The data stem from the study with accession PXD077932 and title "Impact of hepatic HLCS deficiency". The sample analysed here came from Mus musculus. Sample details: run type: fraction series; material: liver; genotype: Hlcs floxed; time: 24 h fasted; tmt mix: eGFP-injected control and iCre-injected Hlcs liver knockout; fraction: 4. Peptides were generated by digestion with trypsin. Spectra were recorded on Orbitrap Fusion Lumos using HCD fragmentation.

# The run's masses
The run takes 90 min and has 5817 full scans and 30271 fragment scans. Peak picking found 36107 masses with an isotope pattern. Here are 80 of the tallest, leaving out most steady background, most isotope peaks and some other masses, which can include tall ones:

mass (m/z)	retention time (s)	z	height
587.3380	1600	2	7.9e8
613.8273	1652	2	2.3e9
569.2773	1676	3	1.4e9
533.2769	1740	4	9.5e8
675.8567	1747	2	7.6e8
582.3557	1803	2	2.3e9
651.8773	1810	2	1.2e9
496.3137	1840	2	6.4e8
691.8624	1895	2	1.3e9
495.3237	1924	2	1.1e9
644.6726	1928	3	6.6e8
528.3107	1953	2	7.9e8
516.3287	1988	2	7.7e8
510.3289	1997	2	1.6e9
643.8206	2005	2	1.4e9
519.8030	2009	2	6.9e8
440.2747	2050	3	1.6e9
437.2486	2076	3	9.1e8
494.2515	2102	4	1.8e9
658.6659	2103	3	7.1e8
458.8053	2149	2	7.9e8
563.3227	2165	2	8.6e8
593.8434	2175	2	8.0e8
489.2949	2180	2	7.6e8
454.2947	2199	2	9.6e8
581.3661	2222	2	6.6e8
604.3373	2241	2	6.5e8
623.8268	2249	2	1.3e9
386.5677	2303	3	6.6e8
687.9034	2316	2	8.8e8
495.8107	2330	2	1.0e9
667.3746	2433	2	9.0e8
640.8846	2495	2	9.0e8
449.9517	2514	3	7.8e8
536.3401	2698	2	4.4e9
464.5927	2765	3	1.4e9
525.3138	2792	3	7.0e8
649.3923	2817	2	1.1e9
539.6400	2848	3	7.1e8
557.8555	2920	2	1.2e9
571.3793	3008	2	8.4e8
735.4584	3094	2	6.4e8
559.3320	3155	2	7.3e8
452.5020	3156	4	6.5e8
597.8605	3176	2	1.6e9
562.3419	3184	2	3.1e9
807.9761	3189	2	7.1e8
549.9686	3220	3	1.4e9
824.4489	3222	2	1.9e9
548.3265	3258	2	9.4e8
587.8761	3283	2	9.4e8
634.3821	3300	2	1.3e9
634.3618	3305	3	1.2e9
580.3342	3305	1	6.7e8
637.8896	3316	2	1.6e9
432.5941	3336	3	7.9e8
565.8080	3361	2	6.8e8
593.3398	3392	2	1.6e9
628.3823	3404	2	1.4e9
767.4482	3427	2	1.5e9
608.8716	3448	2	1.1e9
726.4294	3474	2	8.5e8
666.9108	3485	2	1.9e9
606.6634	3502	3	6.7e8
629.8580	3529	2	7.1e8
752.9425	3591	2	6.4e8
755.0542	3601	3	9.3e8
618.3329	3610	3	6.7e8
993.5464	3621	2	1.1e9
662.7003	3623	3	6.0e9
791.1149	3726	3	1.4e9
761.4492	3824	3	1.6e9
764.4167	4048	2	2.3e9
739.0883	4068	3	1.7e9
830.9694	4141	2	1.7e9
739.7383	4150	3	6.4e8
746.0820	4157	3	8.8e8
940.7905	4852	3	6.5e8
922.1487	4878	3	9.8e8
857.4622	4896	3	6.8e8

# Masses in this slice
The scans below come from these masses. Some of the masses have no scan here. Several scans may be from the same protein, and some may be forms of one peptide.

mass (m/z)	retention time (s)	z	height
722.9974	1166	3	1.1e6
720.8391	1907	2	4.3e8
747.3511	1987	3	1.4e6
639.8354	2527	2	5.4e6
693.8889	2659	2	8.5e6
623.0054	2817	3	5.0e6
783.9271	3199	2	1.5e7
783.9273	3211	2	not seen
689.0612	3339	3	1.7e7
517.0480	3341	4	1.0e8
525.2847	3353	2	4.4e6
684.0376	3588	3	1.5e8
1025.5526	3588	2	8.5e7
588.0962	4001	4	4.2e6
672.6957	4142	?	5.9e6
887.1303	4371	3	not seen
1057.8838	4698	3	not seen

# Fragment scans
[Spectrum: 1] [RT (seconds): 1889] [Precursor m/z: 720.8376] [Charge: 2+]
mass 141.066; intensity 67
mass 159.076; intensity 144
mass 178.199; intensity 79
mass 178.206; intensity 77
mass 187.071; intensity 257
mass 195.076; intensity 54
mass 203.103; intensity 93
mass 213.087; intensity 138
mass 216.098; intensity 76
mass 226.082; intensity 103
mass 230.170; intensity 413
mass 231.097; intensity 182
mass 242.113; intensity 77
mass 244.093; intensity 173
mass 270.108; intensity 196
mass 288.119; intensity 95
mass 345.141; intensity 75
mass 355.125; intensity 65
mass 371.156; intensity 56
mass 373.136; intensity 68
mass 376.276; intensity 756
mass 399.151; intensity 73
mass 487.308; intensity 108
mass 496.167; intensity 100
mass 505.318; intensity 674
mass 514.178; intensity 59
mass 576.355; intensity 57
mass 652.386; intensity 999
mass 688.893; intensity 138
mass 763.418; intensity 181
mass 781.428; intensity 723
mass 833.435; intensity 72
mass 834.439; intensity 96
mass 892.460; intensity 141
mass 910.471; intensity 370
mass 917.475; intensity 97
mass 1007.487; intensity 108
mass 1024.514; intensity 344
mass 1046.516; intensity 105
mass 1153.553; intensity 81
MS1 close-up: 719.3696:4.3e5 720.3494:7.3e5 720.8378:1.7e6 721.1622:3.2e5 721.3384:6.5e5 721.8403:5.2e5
Fragment annotation:
* 376.276 = y1
* 505.318 = y2
* 652.386 = y3
* 781.428 = y4
* 910.471 = y5
* 1024.514 = y6
* 1153.553 = y7
* 187.071 = b2
* 288.119 = b3
* 487.308 = y2-H2O
* 763.418 = y4-H2O
* 892.460 = y5-H2O
* 1007.487 = y6-NH3
* 270.108 = b3-H2O
* 399.151 = b4-H2O
* 514.178 = b5-NH3
* 159.076 = a2
* 203.103 = ET-CO internal
* 213.087 = ET-H2O internal
* 216.098 = EN-CO internal
* 226.082 = EN-H2O internal
* 231.097 = ET internal
* 244.093 = EN internal
* 345.141 = TEN internal
* 355.125 = ENE-H2O internal
* 373.136 = ENE internal
* 230.170 = whole tag
Likeliest peptide: GETENEEFEK[+229.1629]
Match confidence: 0.99
Source protein: Caldesmon 1 (Cald1, E9QA15)

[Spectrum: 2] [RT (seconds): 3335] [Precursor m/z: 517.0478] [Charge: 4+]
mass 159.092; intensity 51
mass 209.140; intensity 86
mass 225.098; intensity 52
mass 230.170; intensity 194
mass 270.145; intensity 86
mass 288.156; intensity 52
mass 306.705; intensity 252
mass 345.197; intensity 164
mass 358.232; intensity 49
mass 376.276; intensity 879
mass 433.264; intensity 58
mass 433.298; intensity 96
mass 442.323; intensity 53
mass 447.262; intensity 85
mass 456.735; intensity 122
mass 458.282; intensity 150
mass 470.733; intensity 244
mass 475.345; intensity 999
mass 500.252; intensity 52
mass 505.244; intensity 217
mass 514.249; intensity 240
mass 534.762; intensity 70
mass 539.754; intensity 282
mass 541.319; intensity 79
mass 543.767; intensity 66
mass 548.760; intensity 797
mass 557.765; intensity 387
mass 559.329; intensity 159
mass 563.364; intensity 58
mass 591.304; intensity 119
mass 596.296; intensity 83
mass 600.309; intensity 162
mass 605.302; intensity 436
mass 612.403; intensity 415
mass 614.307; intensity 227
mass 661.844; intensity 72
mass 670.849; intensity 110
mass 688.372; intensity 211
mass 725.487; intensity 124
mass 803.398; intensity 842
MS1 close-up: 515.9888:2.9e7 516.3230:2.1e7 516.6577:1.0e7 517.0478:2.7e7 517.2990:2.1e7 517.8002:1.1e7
Fragment annotation:
* 376.276 = y1
* 475.345 = y2
* 612.403 = y3
* 306.705 = y3++
* 725.487 = y4
* 563.364 = y8++
* 345.197 = b1
* 458.282 = b2
* 559.329 = b3
* 688.372 = b4
* 803.398 = b5
* 470.733 = b6++
* 514.249 = b7++
* 557.765 = b8++
* 614.307 = b9++
* 670.849 = b10++
* 541.319 = b3-H2O
* 505.244 = b7-H2O++
* 548.760 = b8-H2O++
* 605.302 = b9-H2O++
* 661.844 = b10-H2O++
* 225.098 = HS internal
* 270.145 = SSL-H2O internal
* 288.156 = SSL internal
* 230.170 = whole tag
Likeliest peptide: [+229.1629]-DLTEDHSSLLLHVK[+229.1629]
Match confidence: 0.99
Source protein: Asialoglycoprotein receptor 1 (Asgr1, P34927)

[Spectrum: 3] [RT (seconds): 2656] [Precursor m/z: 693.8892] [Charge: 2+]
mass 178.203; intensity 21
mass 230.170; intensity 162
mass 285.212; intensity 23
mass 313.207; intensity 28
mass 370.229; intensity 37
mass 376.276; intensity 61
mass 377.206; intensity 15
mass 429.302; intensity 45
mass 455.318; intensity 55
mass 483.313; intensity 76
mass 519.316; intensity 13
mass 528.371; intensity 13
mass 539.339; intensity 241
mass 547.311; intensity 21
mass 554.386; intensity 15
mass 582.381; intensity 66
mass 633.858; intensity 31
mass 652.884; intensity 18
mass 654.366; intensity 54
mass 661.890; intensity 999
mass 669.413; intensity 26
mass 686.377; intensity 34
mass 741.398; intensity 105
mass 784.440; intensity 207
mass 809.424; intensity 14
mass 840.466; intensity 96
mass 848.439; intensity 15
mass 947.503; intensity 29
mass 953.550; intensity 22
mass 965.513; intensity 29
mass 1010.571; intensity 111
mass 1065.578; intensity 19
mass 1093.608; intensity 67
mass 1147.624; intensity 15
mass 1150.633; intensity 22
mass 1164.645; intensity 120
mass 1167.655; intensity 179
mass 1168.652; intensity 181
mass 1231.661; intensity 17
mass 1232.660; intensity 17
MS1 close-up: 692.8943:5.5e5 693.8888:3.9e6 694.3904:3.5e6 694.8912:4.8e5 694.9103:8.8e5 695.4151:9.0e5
Fragment annotation:
* 376.276 = y1
* 539.339 = y2
* 654.366 = y3
* 741.398 = y4
* 840.466 = y5
* 953.550 = y6
* 1010.571 = y7
* 377.206 = b1
* 547.311 = b3
* 848.439 = b6
* 370.229 = b2-CH4SO
* 483.313 = b3-CH4SO
* 582.381 = b4-CH4SO
* 669.413 = b5-CH4SO
* 784.440 = b6-CH4SO
* 947.503 = b7-CH4SO
* 519.316 = a3
* 661.890 = p-CH4SO++
* 230.170 = whole tag
Likeliest peptide: [+229.1629]-M[+15.9949]GIVSDYK[+229.1629]
Match confidence: 0.99
Source protein: Ubiquitin-like modifier-activating enzyme 5 (Uba5, Q8VE47)

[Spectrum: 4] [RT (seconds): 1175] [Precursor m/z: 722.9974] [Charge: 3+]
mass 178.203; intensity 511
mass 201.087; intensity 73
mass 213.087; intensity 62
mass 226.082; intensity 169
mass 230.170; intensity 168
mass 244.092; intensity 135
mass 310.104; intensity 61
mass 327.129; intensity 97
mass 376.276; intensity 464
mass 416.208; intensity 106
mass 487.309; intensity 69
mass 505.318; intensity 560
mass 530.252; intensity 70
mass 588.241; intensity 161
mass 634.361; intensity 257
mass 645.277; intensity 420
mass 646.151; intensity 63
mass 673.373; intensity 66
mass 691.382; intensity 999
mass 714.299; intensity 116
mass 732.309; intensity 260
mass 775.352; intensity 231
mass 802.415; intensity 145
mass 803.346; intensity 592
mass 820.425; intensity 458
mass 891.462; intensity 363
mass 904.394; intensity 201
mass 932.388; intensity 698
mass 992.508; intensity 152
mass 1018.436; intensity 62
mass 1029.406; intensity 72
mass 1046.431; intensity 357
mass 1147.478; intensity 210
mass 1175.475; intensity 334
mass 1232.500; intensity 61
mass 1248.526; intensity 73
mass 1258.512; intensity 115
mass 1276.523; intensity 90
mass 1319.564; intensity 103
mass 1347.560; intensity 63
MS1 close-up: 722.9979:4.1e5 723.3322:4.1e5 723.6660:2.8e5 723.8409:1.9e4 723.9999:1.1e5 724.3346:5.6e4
Fragment annotation:
* 376.276 = y1
* 505.318 = y2
* 634.361 = y3
* 691.382 = y4
* 820.425 = y5
* 891.462 = y6
* 992.508 = y7
* 416.208 = b3
* 530.252 = b4
* 645.277 = b5
* 732.309 = b6
* 803.346 = b7
* 932.388 = b8
* 1046.431 = b9
* 1175.475 = b10
* 588.241 = b10++
* 1276.523 = b11
* 1347.560 = b12
* 487.309 = y2-H2O
* 673.373 = y4-H2O
* 802.415 = y5-H2O
* 714.299 = b6-H2O
* 1029.406 = b9-NH3
* 1258.512 = b11-H2O
* 775.352 = a7
* 904.394 = a8
* 1018.436 = a9
* 1147.478 = a10
* 1248.526 = a11
* 1319.564 = a12
* 201.087 = AE internal
* 226.082 = EN-H2O internal
* 244.092 = EN internal
* 230.170 = whole tag
Likeliest peptide: RMQNDSAENETAEGEEK[+229.1629]
Match confidence: 0.99
Source protein: Caldesmon 1 (Cald1, E9QA15)

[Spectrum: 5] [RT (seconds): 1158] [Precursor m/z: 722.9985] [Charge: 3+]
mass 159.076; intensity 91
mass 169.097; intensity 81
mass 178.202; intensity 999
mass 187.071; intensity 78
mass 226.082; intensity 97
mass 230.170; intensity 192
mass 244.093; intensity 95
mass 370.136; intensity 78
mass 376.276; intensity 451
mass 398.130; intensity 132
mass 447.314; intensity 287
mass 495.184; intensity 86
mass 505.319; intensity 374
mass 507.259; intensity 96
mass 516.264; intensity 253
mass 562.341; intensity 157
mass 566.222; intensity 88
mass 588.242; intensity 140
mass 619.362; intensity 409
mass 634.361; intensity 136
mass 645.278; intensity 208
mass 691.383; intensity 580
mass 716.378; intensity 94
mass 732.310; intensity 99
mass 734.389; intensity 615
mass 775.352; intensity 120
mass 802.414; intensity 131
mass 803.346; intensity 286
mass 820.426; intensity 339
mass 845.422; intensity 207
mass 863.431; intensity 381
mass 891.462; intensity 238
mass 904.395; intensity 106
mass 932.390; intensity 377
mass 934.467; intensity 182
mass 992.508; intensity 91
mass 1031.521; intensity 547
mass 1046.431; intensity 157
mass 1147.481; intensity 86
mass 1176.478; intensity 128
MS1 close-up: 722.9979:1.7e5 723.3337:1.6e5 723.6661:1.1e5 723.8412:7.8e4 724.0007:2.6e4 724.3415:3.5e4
Same precursor as scan 4 and at about the same time. The peaks in common include that scan's b10++, y1, y2, y3, y4, y5, y6 and y7.
Fragment annotation:
* 376.276 = y1
* 505.319 = y2
* 634.361 = y3
* 691.383 = y4
* 820.426 = y5
* 891.462 = y6
* 992.508 = y7
* 645.278 = b5
* 732.310 = b6
* 803.346 = b7
* 932.390 = b8
* 1046.431 = b9
* 588.242 = b10++
* 802.414 = y5-H2O
* 775.352 = a7
* 904.395 = a8
* 230.170 = whole tag
Likeliest peptide: RMQNDSAENETAEGEEK[+229.1629]
Match confidence: 0.99
Source protein: Caldesmon 1 (Cald1, E9QA15)

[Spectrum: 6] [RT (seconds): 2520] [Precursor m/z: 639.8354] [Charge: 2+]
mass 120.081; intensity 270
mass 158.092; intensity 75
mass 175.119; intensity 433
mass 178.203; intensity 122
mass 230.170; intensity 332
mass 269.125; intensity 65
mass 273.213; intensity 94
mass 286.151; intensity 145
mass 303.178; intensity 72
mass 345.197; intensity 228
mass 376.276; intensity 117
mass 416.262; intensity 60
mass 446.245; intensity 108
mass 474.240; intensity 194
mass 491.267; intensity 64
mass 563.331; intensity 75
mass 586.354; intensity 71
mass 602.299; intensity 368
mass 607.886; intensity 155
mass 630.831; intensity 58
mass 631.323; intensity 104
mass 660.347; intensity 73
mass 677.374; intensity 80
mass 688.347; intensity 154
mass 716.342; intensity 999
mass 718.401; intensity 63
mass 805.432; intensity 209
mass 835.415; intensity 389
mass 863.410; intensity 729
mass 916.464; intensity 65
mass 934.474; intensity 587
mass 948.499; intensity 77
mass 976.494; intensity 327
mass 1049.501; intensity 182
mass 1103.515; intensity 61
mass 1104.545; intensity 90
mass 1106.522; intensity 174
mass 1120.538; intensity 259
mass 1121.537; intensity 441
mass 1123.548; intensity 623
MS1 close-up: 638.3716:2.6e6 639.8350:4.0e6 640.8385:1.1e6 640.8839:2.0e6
Fragment annotation:
* 175.119 = y1
* 303.178 = y2
* 416.262 = y3
* 563.331 = y4
* 677.374 = y5
* 805.432 = y6
* 934.474 = y7
* 345.197 = b1
* 474.240 = b2
* 602.299 = b3
* 716.342 = b4
* 863.410 = b5
* 976.494 = b6
* 1104.545 = b7
* 158.092 = y1-NH3
* 286.151 = y2-NH3
* 660.347 = y5-NH3
* 916.464 = y7-H2O
* 446.245 = a2
* 688.347 = a4
* 835.415 = a5
* 948.499 = a6
* 630.831 = p-H2O++
* 631.323 = p-NH3++
* 120.081 = immonium F
* 230.170 = whole tag
Likeliest peptide: [+229.1629]-DEQNFLQR
Match confidence: 0.99
Source protein: Asialoglycoprotein receptor 1 (Asgr1, P34927)

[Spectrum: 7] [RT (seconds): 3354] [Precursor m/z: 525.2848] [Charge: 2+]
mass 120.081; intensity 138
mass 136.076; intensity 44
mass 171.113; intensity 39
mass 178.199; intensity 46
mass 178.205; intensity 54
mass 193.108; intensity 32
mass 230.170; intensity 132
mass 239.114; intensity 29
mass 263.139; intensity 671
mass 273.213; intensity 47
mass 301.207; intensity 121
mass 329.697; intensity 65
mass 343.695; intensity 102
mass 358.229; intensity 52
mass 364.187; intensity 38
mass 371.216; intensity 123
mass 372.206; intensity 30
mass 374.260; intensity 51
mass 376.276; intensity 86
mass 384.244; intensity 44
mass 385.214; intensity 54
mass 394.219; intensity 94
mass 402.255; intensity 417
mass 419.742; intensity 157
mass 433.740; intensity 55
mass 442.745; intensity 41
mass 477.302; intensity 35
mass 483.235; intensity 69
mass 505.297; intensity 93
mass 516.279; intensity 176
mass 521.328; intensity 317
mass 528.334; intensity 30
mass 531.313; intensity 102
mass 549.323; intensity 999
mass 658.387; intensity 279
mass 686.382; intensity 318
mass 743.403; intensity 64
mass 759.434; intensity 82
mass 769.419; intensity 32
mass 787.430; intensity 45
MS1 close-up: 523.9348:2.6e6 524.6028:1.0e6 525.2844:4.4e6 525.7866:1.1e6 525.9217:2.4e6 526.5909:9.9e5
Fragment annotation:
* 263.139 = y2
* 364.187 = y3
* 301.207 = b1
* 402.255 = b2
* 549.323 = b3
* 686.382 = b4
* 343.695 = b4++
* 787.430 = b5
* 394.219 = b5++
* 442.745 = b6++
* 483.235 = y4-H2O
* 384.244 = b2-H2O
* 531.313 = b3-H2O
* 769.419 = b5-H2O
* 385.214 = b5-H2O++
* 433.740 = b6-H2O++
* 273.213 = a1
* 374.260 = a2
* 521.328 = a3
* 658.387 = a4
* 759.434 = a5
* 516.279 = p-H2O++
* 239.114 = HT internal
* 120.081 = immonium F
* 230.170 = whole tag
Likeliest peptide: [+229.1629]-ATFHTPF
Match confidence: 0.98
Source protein: Enoyl-CoA delta isomerase 2 (Eci2, Q9WUR2) (or a close relative)

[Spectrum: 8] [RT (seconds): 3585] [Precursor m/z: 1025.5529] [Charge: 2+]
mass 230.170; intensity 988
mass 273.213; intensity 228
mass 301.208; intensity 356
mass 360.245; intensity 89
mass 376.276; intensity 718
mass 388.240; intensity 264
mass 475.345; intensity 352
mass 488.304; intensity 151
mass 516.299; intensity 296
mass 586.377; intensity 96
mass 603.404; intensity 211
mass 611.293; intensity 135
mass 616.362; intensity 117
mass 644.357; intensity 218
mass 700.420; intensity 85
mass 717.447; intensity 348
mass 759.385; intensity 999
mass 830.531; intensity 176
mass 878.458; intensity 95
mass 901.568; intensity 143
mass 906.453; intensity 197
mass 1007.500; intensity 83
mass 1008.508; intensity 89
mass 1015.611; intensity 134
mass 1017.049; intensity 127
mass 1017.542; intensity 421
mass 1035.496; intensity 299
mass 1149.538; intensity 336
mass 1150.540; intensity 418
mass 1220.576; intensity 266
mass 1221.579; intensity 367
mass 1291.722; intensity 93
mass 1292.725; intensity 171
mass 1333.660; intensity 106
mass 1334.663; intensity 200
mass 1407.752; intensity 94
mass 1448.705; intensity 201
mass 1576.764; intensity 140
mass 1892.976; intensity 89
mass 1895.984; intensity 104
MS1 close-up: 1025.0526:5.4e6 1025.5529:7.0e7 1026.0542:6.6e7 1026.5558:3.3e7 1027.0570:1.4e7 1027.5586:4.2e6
Fragment annotation:
* 376.276 = y1
* 475.345 = y2
* 603.404 = y3
* 717.447 = y4
* 830.531 = y5
* 901.568 = y6
* 1015.611 = y7
* 1291.722 = y9
* 301.208 = b1
* 388.240 = b2
* 516.299 = b3
* 644.357 = b4
* 759.385 = b5
* 906.453 = b6
* 1035.496 = b7
* 1149.538 = b8
* 1220.576 = b9
* 1333.660 = b10
* 586.377 = y3-NH3
* 700.420 = y4-NH3
* 273.213 = a1
* 360.245 = a2
* 488.304 = a3
* 616.362 = a4
* 878.458 = a6
* 1007.500 = a7
* 1017.049 = p-NH3++
* 230.170 = whole tag
* 1008.508 = a7 M+1
* 1150.540 = b8 M+1
* 1221.579 = b9 M+1
Likeliest peptide: [+229.1629]-ASQQDFENALNQVK[+229.1629]
Match confidence: 0.99
Source protein: Enoyl-CoA delta isomerase 2 (Eci2, Q9WUR2)

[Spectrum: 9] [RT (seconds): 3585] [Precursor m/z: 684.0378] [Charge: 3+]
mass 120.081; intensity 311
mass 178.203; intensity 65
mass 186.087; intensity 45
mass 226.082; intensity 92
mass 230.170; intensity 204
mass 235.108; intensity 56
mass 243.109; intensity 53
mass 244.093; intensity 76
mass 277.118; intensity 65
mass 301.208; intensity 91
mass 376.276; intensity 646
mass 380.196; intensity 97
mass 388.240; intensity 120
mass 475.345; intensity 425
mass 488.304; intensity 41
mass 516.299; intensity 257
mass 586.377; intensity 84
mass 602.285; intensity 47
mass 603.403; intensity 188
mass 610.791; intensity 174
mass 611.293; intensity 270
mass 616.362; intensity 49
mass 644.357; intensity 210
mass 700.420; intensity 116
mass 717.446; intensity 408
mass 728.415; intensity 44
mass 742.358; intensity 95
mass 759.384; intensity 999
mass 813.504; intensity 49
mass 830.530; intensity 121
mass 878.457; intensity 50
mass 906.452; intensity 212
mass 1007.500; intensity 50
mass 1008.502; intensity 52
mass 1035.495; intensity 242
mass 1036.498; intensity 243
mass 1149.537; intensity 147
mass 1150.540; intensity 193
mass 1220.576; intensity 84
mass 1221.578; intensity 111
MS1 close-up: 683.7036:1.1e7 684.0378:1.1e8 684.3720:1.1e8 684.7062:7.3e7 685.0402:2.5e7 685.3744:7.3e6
Same neutral mass as scan 8, in a different charge state and at about the same time. The peaks in common include scan 8's b7, b8, b9, y1, y2, y3, y4 and y5.
Fragment annotation:
* 376.276 = y1
* 475.345 = y2
* 603.403 = y3
* 717.446 = y4
* 830.530 = y5
* 301.208 = b1
* 388.240 = b2
* 516.299 = b3
* 644.357 = b4
* 759.384 = b5
* 906.452 = b6
* 1035.495 = b7
* 1149.537 = b8
* 1220.576 = b9
* 586.377 = y3-NH3
* 700.420 = y4-NH3
* 813.504 = y5-NH3
* 742.358 = b5-NH3
* 488.304 = a3
* 616.362 = a4
* 878.457 = a6
* 1007.500 = a7
* 186.087 = NA internal
* 243.109 = NQ internal
* 244.093 = QD internal
* 277.118 = FE internal
* 120.081 = immonium F
* 230.170 = whole tag
* 1008.502 = a7 M+1
* 1036.498 = b7 M+1
* 1150.540 = b8 M+1
* 1221.578 = b9 M+1
Likeliest peptide: [+229.1629]-ASQQDFENALNQVK[+229.1629]
Match confidence: 0.99
Source protein: Enoyl-CoA delta isomerase 2 (Eci2, Q9WUR2)

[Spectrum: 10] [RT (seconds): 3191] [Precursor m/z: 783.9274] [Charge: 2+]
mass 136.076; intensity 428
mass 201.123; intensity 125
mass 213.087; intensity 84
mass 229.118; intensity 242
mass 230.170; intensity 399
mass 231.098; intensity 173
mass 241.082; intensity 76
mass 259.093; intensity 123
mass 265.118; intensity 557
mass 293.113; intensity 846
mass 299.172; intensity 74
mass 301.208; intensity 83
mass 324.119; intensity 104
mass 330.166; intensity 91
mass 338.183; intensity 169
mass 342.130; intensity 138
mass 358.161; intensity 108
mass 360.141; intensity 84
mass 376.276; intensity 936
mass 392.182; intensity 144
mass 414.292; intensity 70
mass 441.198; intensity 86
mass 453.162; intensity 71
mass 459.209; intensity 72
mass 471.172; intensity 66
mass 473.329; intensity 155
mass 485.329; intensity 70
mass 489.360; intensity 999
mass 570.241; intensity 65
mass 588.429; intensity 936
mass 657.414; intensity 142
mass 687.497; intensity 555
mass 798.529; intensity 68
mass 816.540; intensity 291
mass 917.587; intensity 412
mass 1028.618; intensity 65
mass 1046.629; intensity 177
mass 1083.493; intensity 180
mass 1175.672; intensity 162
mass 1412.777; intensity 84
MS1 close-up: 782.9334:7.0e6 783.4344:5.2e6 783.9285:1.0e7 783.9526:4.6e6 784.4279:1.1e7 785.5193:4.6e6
Fragment annotation:
* 376.276 = y1
* 489.360 = y2
* 588.429 = y3
* 687.497 = y4
* 816.540 = y5
* 917.587 = y6
* 1046.629 = y7
* 1175.672 = y8
* 293.113 = b2
* 392.182 = b3
* 798.529 = y5-H2O
* 1028.618 = y7-H2O
* 265.118 = a2
* 201.123 = EV-CO internal
* 213.087 = ET-H2O internal
* 229.118 = EV internal
* 231.098 = ET internal
* 241.082 = EE-H2O internal
* 259.093 = EE internal
* 330.166 = TEV internal
* 342.130 = EET-H2O internal
* 358.161 = EVE internal
* 360.141 = EET internal
* 459.209 = VEET internal
* 136.076 = immonium Y
* 230.170 = whole tag
Likeliest peptide: YEVEETEVVIK[+229.1629]
Match confidence: 0.99
Source protein: Caldesmon 1 (Cald1, E9QA15)

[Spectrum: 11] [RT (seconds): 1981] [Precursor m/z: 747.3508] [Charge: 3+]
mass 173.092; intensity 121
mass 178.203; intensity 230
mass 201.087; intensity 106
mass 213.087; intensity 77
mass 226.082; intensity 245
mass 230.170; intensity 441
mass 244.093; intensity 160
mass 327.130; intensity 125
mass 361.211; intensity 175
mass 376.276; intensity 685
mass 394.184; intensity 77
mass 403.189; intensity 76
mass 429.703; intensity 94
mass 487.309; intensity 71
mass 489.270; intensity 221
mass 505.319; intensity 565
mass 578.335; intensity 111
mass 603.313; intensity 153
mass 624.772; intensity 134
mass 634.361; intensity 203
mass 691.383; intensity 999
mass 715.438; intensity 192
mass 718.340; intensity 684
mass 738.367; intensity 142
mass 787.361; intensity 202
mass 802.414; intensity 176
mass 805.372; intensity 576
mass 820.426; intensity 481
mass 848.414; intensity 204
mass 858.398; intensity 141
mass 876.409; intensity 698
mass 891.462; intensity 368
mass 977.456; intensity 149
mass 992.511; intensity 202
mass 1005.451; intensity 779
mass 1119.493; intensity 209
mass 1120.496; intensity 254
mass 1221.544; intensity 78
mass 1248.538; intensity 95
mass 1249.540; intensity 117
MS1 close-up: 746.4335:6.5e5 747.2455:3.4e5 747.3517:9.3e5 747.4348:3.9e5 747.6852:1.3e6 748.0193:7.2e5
Compared with scan 5, the neutral mass is about 73.06 Da heavier. Shared peaks include scan 5's y1, y2, y3, y4, y5, y6 and y7. Shifted by that mass: scan 5's b5 to 718.340 (b4 here), b6 to 805.372 (b5 here), b7 to 876.409 (b6 here), b8 to 1005.451 (b7 here), b9 to 1119.493 (b8 here).
Fragment annotation:
* 376.276 = y1
* 505.319 = y2
* 634.361 = y3
* 691.383 = y4
* 820.426 = y5
* 891.462 = y6
* 992.511 = y7
* 361.211 = b1
* 489.270 = b2
* 603.313 = b3
* 718.340 = b4
* 805.372 = b5
* 876.409 = b6
* 1005.451 = b7
* 1119.493 = b8
* 1248.538 = b9
* 487.309 = y2-H2O
* 802.414 = y5-H2O
* 787.361 = b5-H2O
* 858.398 = b6-H2O
* 848.414 = a6
* 977.456 = a7
* 173.092 = TA internal
* 201.087 = AE internal
* 226.082 = EN-H2O internal
* 244.093 = EN internal
* 230.170 = whole tag
* 1120.496 = b8 M+1
* 1249.540 = b9 M+1
Likeliest peptide: [+229.1629]-MQNDSAENETAEGEEK[+229.1629]
Match confidence: 0.99
Source protein: Caldesmon 1 (Cald1, E9QA15)

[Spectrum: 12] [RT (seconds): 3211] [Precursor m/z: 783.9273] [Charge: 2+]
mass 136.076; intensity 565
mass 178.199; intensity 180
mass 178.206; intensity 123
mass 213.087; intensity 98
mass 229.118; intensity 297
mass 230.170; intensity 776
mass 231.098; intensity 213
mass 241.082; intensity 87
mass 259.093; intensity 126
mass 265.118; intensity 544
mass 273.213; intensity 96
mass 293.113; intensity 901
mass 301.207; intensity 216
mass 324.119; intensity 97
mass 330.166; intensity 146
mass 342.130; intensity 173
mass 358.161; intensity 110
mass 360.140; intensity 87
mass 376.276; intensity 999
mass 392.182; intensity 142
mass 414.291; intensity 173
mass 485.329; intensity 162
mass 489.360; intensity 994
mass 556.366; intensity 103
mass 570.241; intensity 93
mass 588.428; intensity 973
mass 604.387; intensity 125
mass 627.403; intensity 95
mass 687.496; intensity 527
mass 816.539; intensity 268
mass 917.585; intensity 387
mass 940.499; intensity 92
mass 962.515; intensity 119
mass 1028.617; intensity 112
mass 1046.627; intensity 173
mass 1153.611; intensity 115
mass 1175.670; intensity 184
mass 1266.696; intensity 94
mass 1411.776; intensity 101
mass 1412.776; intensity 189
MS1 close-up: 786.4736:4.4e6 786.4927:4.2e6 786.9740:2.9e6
Same precursor as scan 10 and at about the same time. Shared peaks include scan 10's y1, y2, y3, y4, y5, y6, y7 and y8.
Fragment annotation:
* 376.276 = y1
* 489.360 = y2
* 588.428 = y3
* 687.496 = y4
* 816.539 = y5
* 917.585 = y6
* 1046.627 = y7
* 1175.670 = y8
* 293.113 = b2
* 392.182 = b3
* 1028.617 = y7-H2O
* 265.118 = a2
* 213.087 = ET-H2O internal
* 229.118 = EV internal
* 231.098 = ET internal
* 241.082 = EE-H2O internal
* 259.093 = EE internal
* 330.166 = TEV internal
* 342.130 = EET-H2O internal
* 358.161 = EVE internal
* 360.140 = EET internal
* 136.076 = immonium Y
* 230.170 = whole tag
Likeliest peptide: YEVEETEVVIK[+229.1629]
Match confidence: 0.99
Source protein: Caldesmon 1 (Cald1, E9QA15)

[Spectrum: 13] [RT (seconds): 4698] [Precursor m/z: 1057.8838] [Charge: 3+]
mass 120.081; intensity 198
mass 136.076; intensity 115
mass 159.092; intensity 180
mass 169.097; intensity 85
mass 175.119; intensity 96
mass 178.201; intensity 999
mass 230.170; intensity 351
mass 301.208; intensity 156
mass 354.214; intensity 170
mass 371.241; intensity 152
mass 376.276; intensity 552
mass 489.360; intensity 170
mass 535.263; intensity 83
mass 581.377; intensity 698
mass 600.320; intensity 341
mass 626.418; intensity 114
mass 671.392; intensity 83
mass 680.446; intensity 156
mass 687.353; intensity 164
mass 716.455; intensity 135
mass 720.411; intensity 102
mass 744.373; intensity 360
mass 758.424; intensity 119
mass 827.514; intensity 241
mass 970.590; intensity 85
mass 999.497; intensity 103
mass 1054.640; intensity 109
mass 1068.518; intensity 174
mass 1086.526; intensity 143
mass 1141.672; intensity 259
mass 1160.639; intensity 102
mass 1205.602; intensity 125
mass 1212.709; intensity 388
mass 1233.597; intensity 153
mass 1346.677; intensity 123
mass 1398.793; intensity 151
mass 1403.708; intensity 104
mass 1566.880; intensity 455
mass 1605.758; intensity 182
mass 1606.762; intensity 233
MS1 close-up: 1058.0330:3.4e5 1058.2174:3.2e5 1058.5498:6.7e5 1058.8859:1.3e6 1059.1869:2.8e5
Fragment annotation:
* 175.119 = y1
* 371.241 = y3
* 581.377 = y5
* 680.446 = y6
* 827.514 = y7
* 1054.640 = y9
* 1141.672 = y10
* 1212.709 = y11
* 1398.793 = y12
* 1566.880 = y14
* 301.208 = b1
* 600.320 = b4
* 687.353 = b5
* 744.373 = b6
* 999.497 = b9
* 1086.526 = b10
* 1233.597 = b11
* 1346.677 = b12
* 1403.708 = b13
* 1605.758 = b15
* 354.214 = y3-NH3
* 1068.518 = b10-H2O
* 1205.602 = a11
* 169.097 = PA internal
* 120.081 = immonium F
* 159.092 = immonium W
* 230.170 = whole tag
* 1606.762 = b15 M+1
Likeliest peptide: [+229.1629]-APSDSGPGTSFLGSDPAWASNLFVPLPVR
Match confidence: 0.99
Source protein: Phytanoyl-CoA dioxygenase domain-containing protein 1 (Phyhd1, Q9DB26)

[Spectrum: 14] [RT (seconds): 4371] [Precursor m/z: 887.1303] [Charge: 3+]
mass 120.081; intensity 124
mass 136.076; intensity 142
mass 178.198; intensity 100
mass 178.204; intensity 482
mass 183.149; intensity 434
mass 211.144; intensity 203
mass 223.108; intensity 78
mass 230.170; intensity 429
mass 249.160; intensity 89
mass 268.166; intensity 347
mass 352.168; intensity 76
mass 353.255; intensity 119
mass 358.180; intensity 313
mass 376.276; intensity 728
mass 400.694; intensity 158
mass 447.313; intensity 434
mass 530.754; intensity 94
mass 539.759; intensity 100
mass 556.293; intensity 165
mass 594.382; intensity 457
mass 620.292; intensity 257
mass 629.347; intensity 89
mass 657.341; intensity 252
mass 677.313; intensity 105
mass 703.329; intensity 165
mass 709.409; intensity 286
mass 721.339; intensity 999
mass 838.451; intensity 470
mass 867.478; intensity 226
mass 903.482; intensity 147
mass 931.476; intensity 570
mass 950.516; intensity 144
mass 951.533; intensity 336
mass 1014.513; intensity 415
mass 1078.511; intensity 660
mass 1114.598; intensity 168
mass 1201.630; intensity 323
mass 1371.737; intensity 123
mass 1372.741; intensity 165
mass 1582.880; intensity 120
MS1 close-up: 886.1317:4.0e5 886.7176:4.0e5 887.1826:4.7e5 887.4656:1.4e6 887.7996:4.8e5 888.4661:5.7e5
Fragment annotation:
* 376.276 = y1
* 447.313 = y2
* 594.382 = y3
* 709.409 = y4
* 838.451 = y5
* 951.533 = y6
* 1114.598 = y7
* 1201.630 = y8
* 1371.737 = y10
* 620.292 = b4
* 721.339 = b5
* 931.476 = b7
* 1078.511 = b8
* 556.293 = b4-CH4SO
* 657.341 = b5-CH4SO
* 703.329 = b5-H2O
* 867.478 = b7-CH4SO
* 1014.513 = b8-CH4SO
* 903.482 = a7
* 183.149 = PI-CO internal
* 211.144 = PI internal
* 268.166 = PLG internal
* 358.180 = PIM[+15.9949] internal
* 120.081 = immonium F
* 136.076 = immonium Y
* 230.170 = whole tag
* 1372.741 = y10 M+1
Likeliest peptide: [+229.1629]-GM[+15.9949]GETPIM[+15.9949]PLGISYIEDFAK[+229.1629]
Match confidence: 0.99
Source protein: Solute carrier organic anion transporter family member 1A4 (Slco1a4, Q9EP96)

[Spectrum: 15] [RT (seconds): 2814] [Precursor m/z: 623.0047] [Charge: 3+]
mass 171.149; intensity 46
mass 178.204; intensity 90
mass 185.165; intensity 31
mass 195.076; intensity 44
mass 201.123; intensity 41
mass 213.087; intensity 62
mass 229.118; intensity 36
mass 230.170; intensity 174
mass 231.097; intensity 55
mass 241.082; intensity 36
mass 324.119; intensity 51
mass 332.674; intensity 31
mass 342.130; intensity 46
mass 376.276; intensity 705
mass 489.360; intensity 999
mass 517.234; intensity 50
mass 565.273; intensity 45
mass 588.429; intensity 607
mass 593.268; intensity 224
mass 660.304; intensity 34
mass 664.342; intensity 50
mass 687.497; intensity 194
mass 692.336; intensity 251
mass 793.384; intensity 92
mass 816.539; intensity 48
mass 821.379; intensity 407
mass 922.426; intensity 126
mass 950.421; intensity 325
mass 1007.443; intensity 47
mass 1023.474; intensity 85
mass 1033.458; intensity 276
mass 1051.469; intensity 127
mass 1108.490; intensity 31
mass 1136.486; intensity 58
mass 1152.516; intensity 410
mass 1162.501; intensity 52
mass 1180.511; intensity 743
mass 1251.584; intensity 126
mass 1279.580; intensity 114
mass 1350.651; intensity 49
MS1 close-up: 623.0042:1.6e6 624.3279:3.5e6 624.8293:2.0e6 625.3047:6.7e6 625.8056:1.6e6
Against scan 10, the neutral mass is about 300.15 Da heavier. Recurring here: that scan's y1, y2, y3, y4 and y5. Moved by the same mass: scan 10's b2 to 593.268 (b5 here), b3 to 692.336 (b6 here).
Fragment annotation:
* 376.276 = y1
* 489.360 = y2
* 588.429 = y3
* 687.497 = y4
* 816.539 = y5
* 593.268 = b5
* 692.336 = b6
* 821.379 = b7
* 950.421 = b8
* 1051.469 = b9
* 1180.511 = b10
* 1279.580 = b11
* 1033.458 = b9-H2O
* 517.234 = b9-H2O++
* 1162.501 = b10-H2O
* 565.273 = a5
* 664.342 = a6
* 793.384 = a7
* 922.426 = a8
* 1023.474 = a9
* 1152.516 = a10
* 1251.584 = a11
* 201.123 = EV-CO internal
* 213.087 = ET-H2O internal
* 229.118 = EV internal
* 231.097 = ET internal
* 230.170 = whole tag
Likeliest peptide: SGRYEVEETEVVIK[+229.1629]
Match confidence: 0.99
Source protein: Caldesmon 1 (Cald1, E9QA15)

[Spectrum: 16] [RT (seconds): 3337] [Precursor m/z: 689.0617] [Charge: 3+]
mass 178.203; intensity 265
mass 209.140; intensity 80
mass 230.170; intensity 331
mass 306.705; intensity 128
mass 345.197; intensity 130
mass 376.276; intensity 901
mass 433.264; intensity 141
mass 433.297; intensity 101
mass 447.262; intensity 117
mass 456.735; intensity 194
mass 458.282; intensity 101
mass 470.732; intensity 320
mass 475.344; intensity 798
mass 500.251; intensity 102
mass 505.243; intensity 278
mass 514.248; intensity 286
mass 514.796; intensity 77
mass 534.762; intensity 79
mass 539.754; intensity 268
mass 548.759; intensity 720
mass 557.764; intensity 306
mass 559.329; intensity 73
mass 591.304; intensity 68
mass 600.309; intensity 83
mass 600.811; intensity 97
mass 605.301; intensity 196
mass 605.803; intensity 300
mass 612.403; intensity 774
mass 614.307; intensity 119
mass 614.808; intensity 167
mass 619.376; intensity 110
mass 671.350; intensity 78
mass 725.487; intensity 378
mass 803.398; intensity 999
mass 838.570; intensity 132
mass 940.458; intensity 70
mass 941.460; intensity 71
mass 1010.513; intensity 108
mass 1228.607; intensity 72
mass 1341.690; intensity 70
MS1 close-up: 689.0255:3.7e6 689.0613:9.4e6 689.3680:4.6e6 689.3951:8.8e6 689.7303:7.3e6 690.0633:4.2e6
Same neutral mass as scan 2, at another charge and at about the same time. The peaks in common include scan 2's b7++, b8++, b9++, y1, y2, y3, y3++ and y4.
Fragment annotation:
* 376.276 = y1
* 475.344 = y2
* 612.403 = y3
* 306.705 = y3++
* 725.487 = y4
* 838.570 = y5
* 345.197 = b1
* 458.282 = b2
* 559.329 = b3
* 803.398 = b5
* 940.458 = b6
* 470.732 = b6++
* 514.248 = b7++
* 557.764 = b8++
* 614.307 = b9++
* 505.243 = b7-H2O++
* 548.759 = b8-H2O++
* 605.301 = b9-H2O++
* 230.170 = whole tag
* 614.808 = b9++ M+1
* 941.460 = b6 M+1
Likeliest peptide: [+229.1629]-DLTEDHSSLLLHVK[+229.1629]
Match confidence: 0.99
Source protein: Asialoglycoprotein receptor 1 (Asgr1, P34927)

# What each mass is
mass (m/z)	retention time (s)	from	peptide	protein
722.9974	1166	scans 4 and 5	RMQNDSAENETAEGEEK[+229.1629]	Cald1
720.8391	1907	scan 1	GETENEEFEK[+229.1629]	Cald1
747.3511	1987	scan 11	[+229.1629]-MQNDSAENETAEGEEK[+229.1629]	Cald1
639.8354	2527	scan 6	[+229.1629]-DEQNFLQR	Asgr1
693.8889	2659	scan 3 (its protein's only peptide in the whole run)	[+229.1629]-M[+15.9949]GIVSDYK[+229.1629]	Uba5 (rests on one peptide)
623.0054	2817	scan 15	SGRYEVEETEVVIK[+229.1629]	Cald1
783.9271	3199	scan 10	YEVEETEVVIK[+229.1629]	Cald1
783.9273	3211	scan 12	YEVEETEVVIK[+229.1629]	Cald1
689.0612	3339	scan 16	[+229.1629]-DLTEDHSSLLLHVK[+229.1629]	Asgr1
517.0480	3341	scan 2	[+229.1629]-DLTEDHSSLLLHVK[+229.1629]	Asgr1
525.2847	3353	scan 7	[+229.1629]-ATFHTPF	Eci2 (or a close relative)
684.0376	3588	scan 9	[+229.1629]-ASQQDFENALNQVK[+229.1629]	Eci2
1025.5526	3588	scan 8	[+229.1629]-ASQQDFENALNQVK[+229.1629]	Eci2
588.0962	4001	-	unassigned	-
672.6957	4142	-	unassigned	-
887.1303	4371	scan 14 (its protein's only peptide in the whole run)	[+229.1629]-GM[+15.9949]GETPIM[+15.9949]PLGISYIEDFAK[+229.1629]	Slco1a4 (rests on one peptide)
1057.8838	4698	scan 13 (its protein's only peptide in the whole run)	[+229.1629]-APSDSGPGTSFLGSDPAWASNLFVPLPVR	Phyhd1 (rests on one peptide)

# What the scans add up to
- Scans 1, 4, 5, 10, 11, 12 and 15: 5 peptides of Caldesmon 1 (Cald1, E9QA15). These scans cover residues 136-152, 157-170 and 520-529 of its 768 residues.
- Scans 2, 6 and 16: 2 peptides of Asialoglycoprotein receptor 1 (Asgr1, P34927). These scans cover residues 114-127 and 195-202 of its 284 residues.
- Scans 7, 8 and 9: 2 peptides of Enoyl-CoA delta isomerase 2 (Eci2, Q9WUR2). These scans cover residues 36-49 and 263-269 of its 391 residues. 1 of the peptides could also come from a close relative.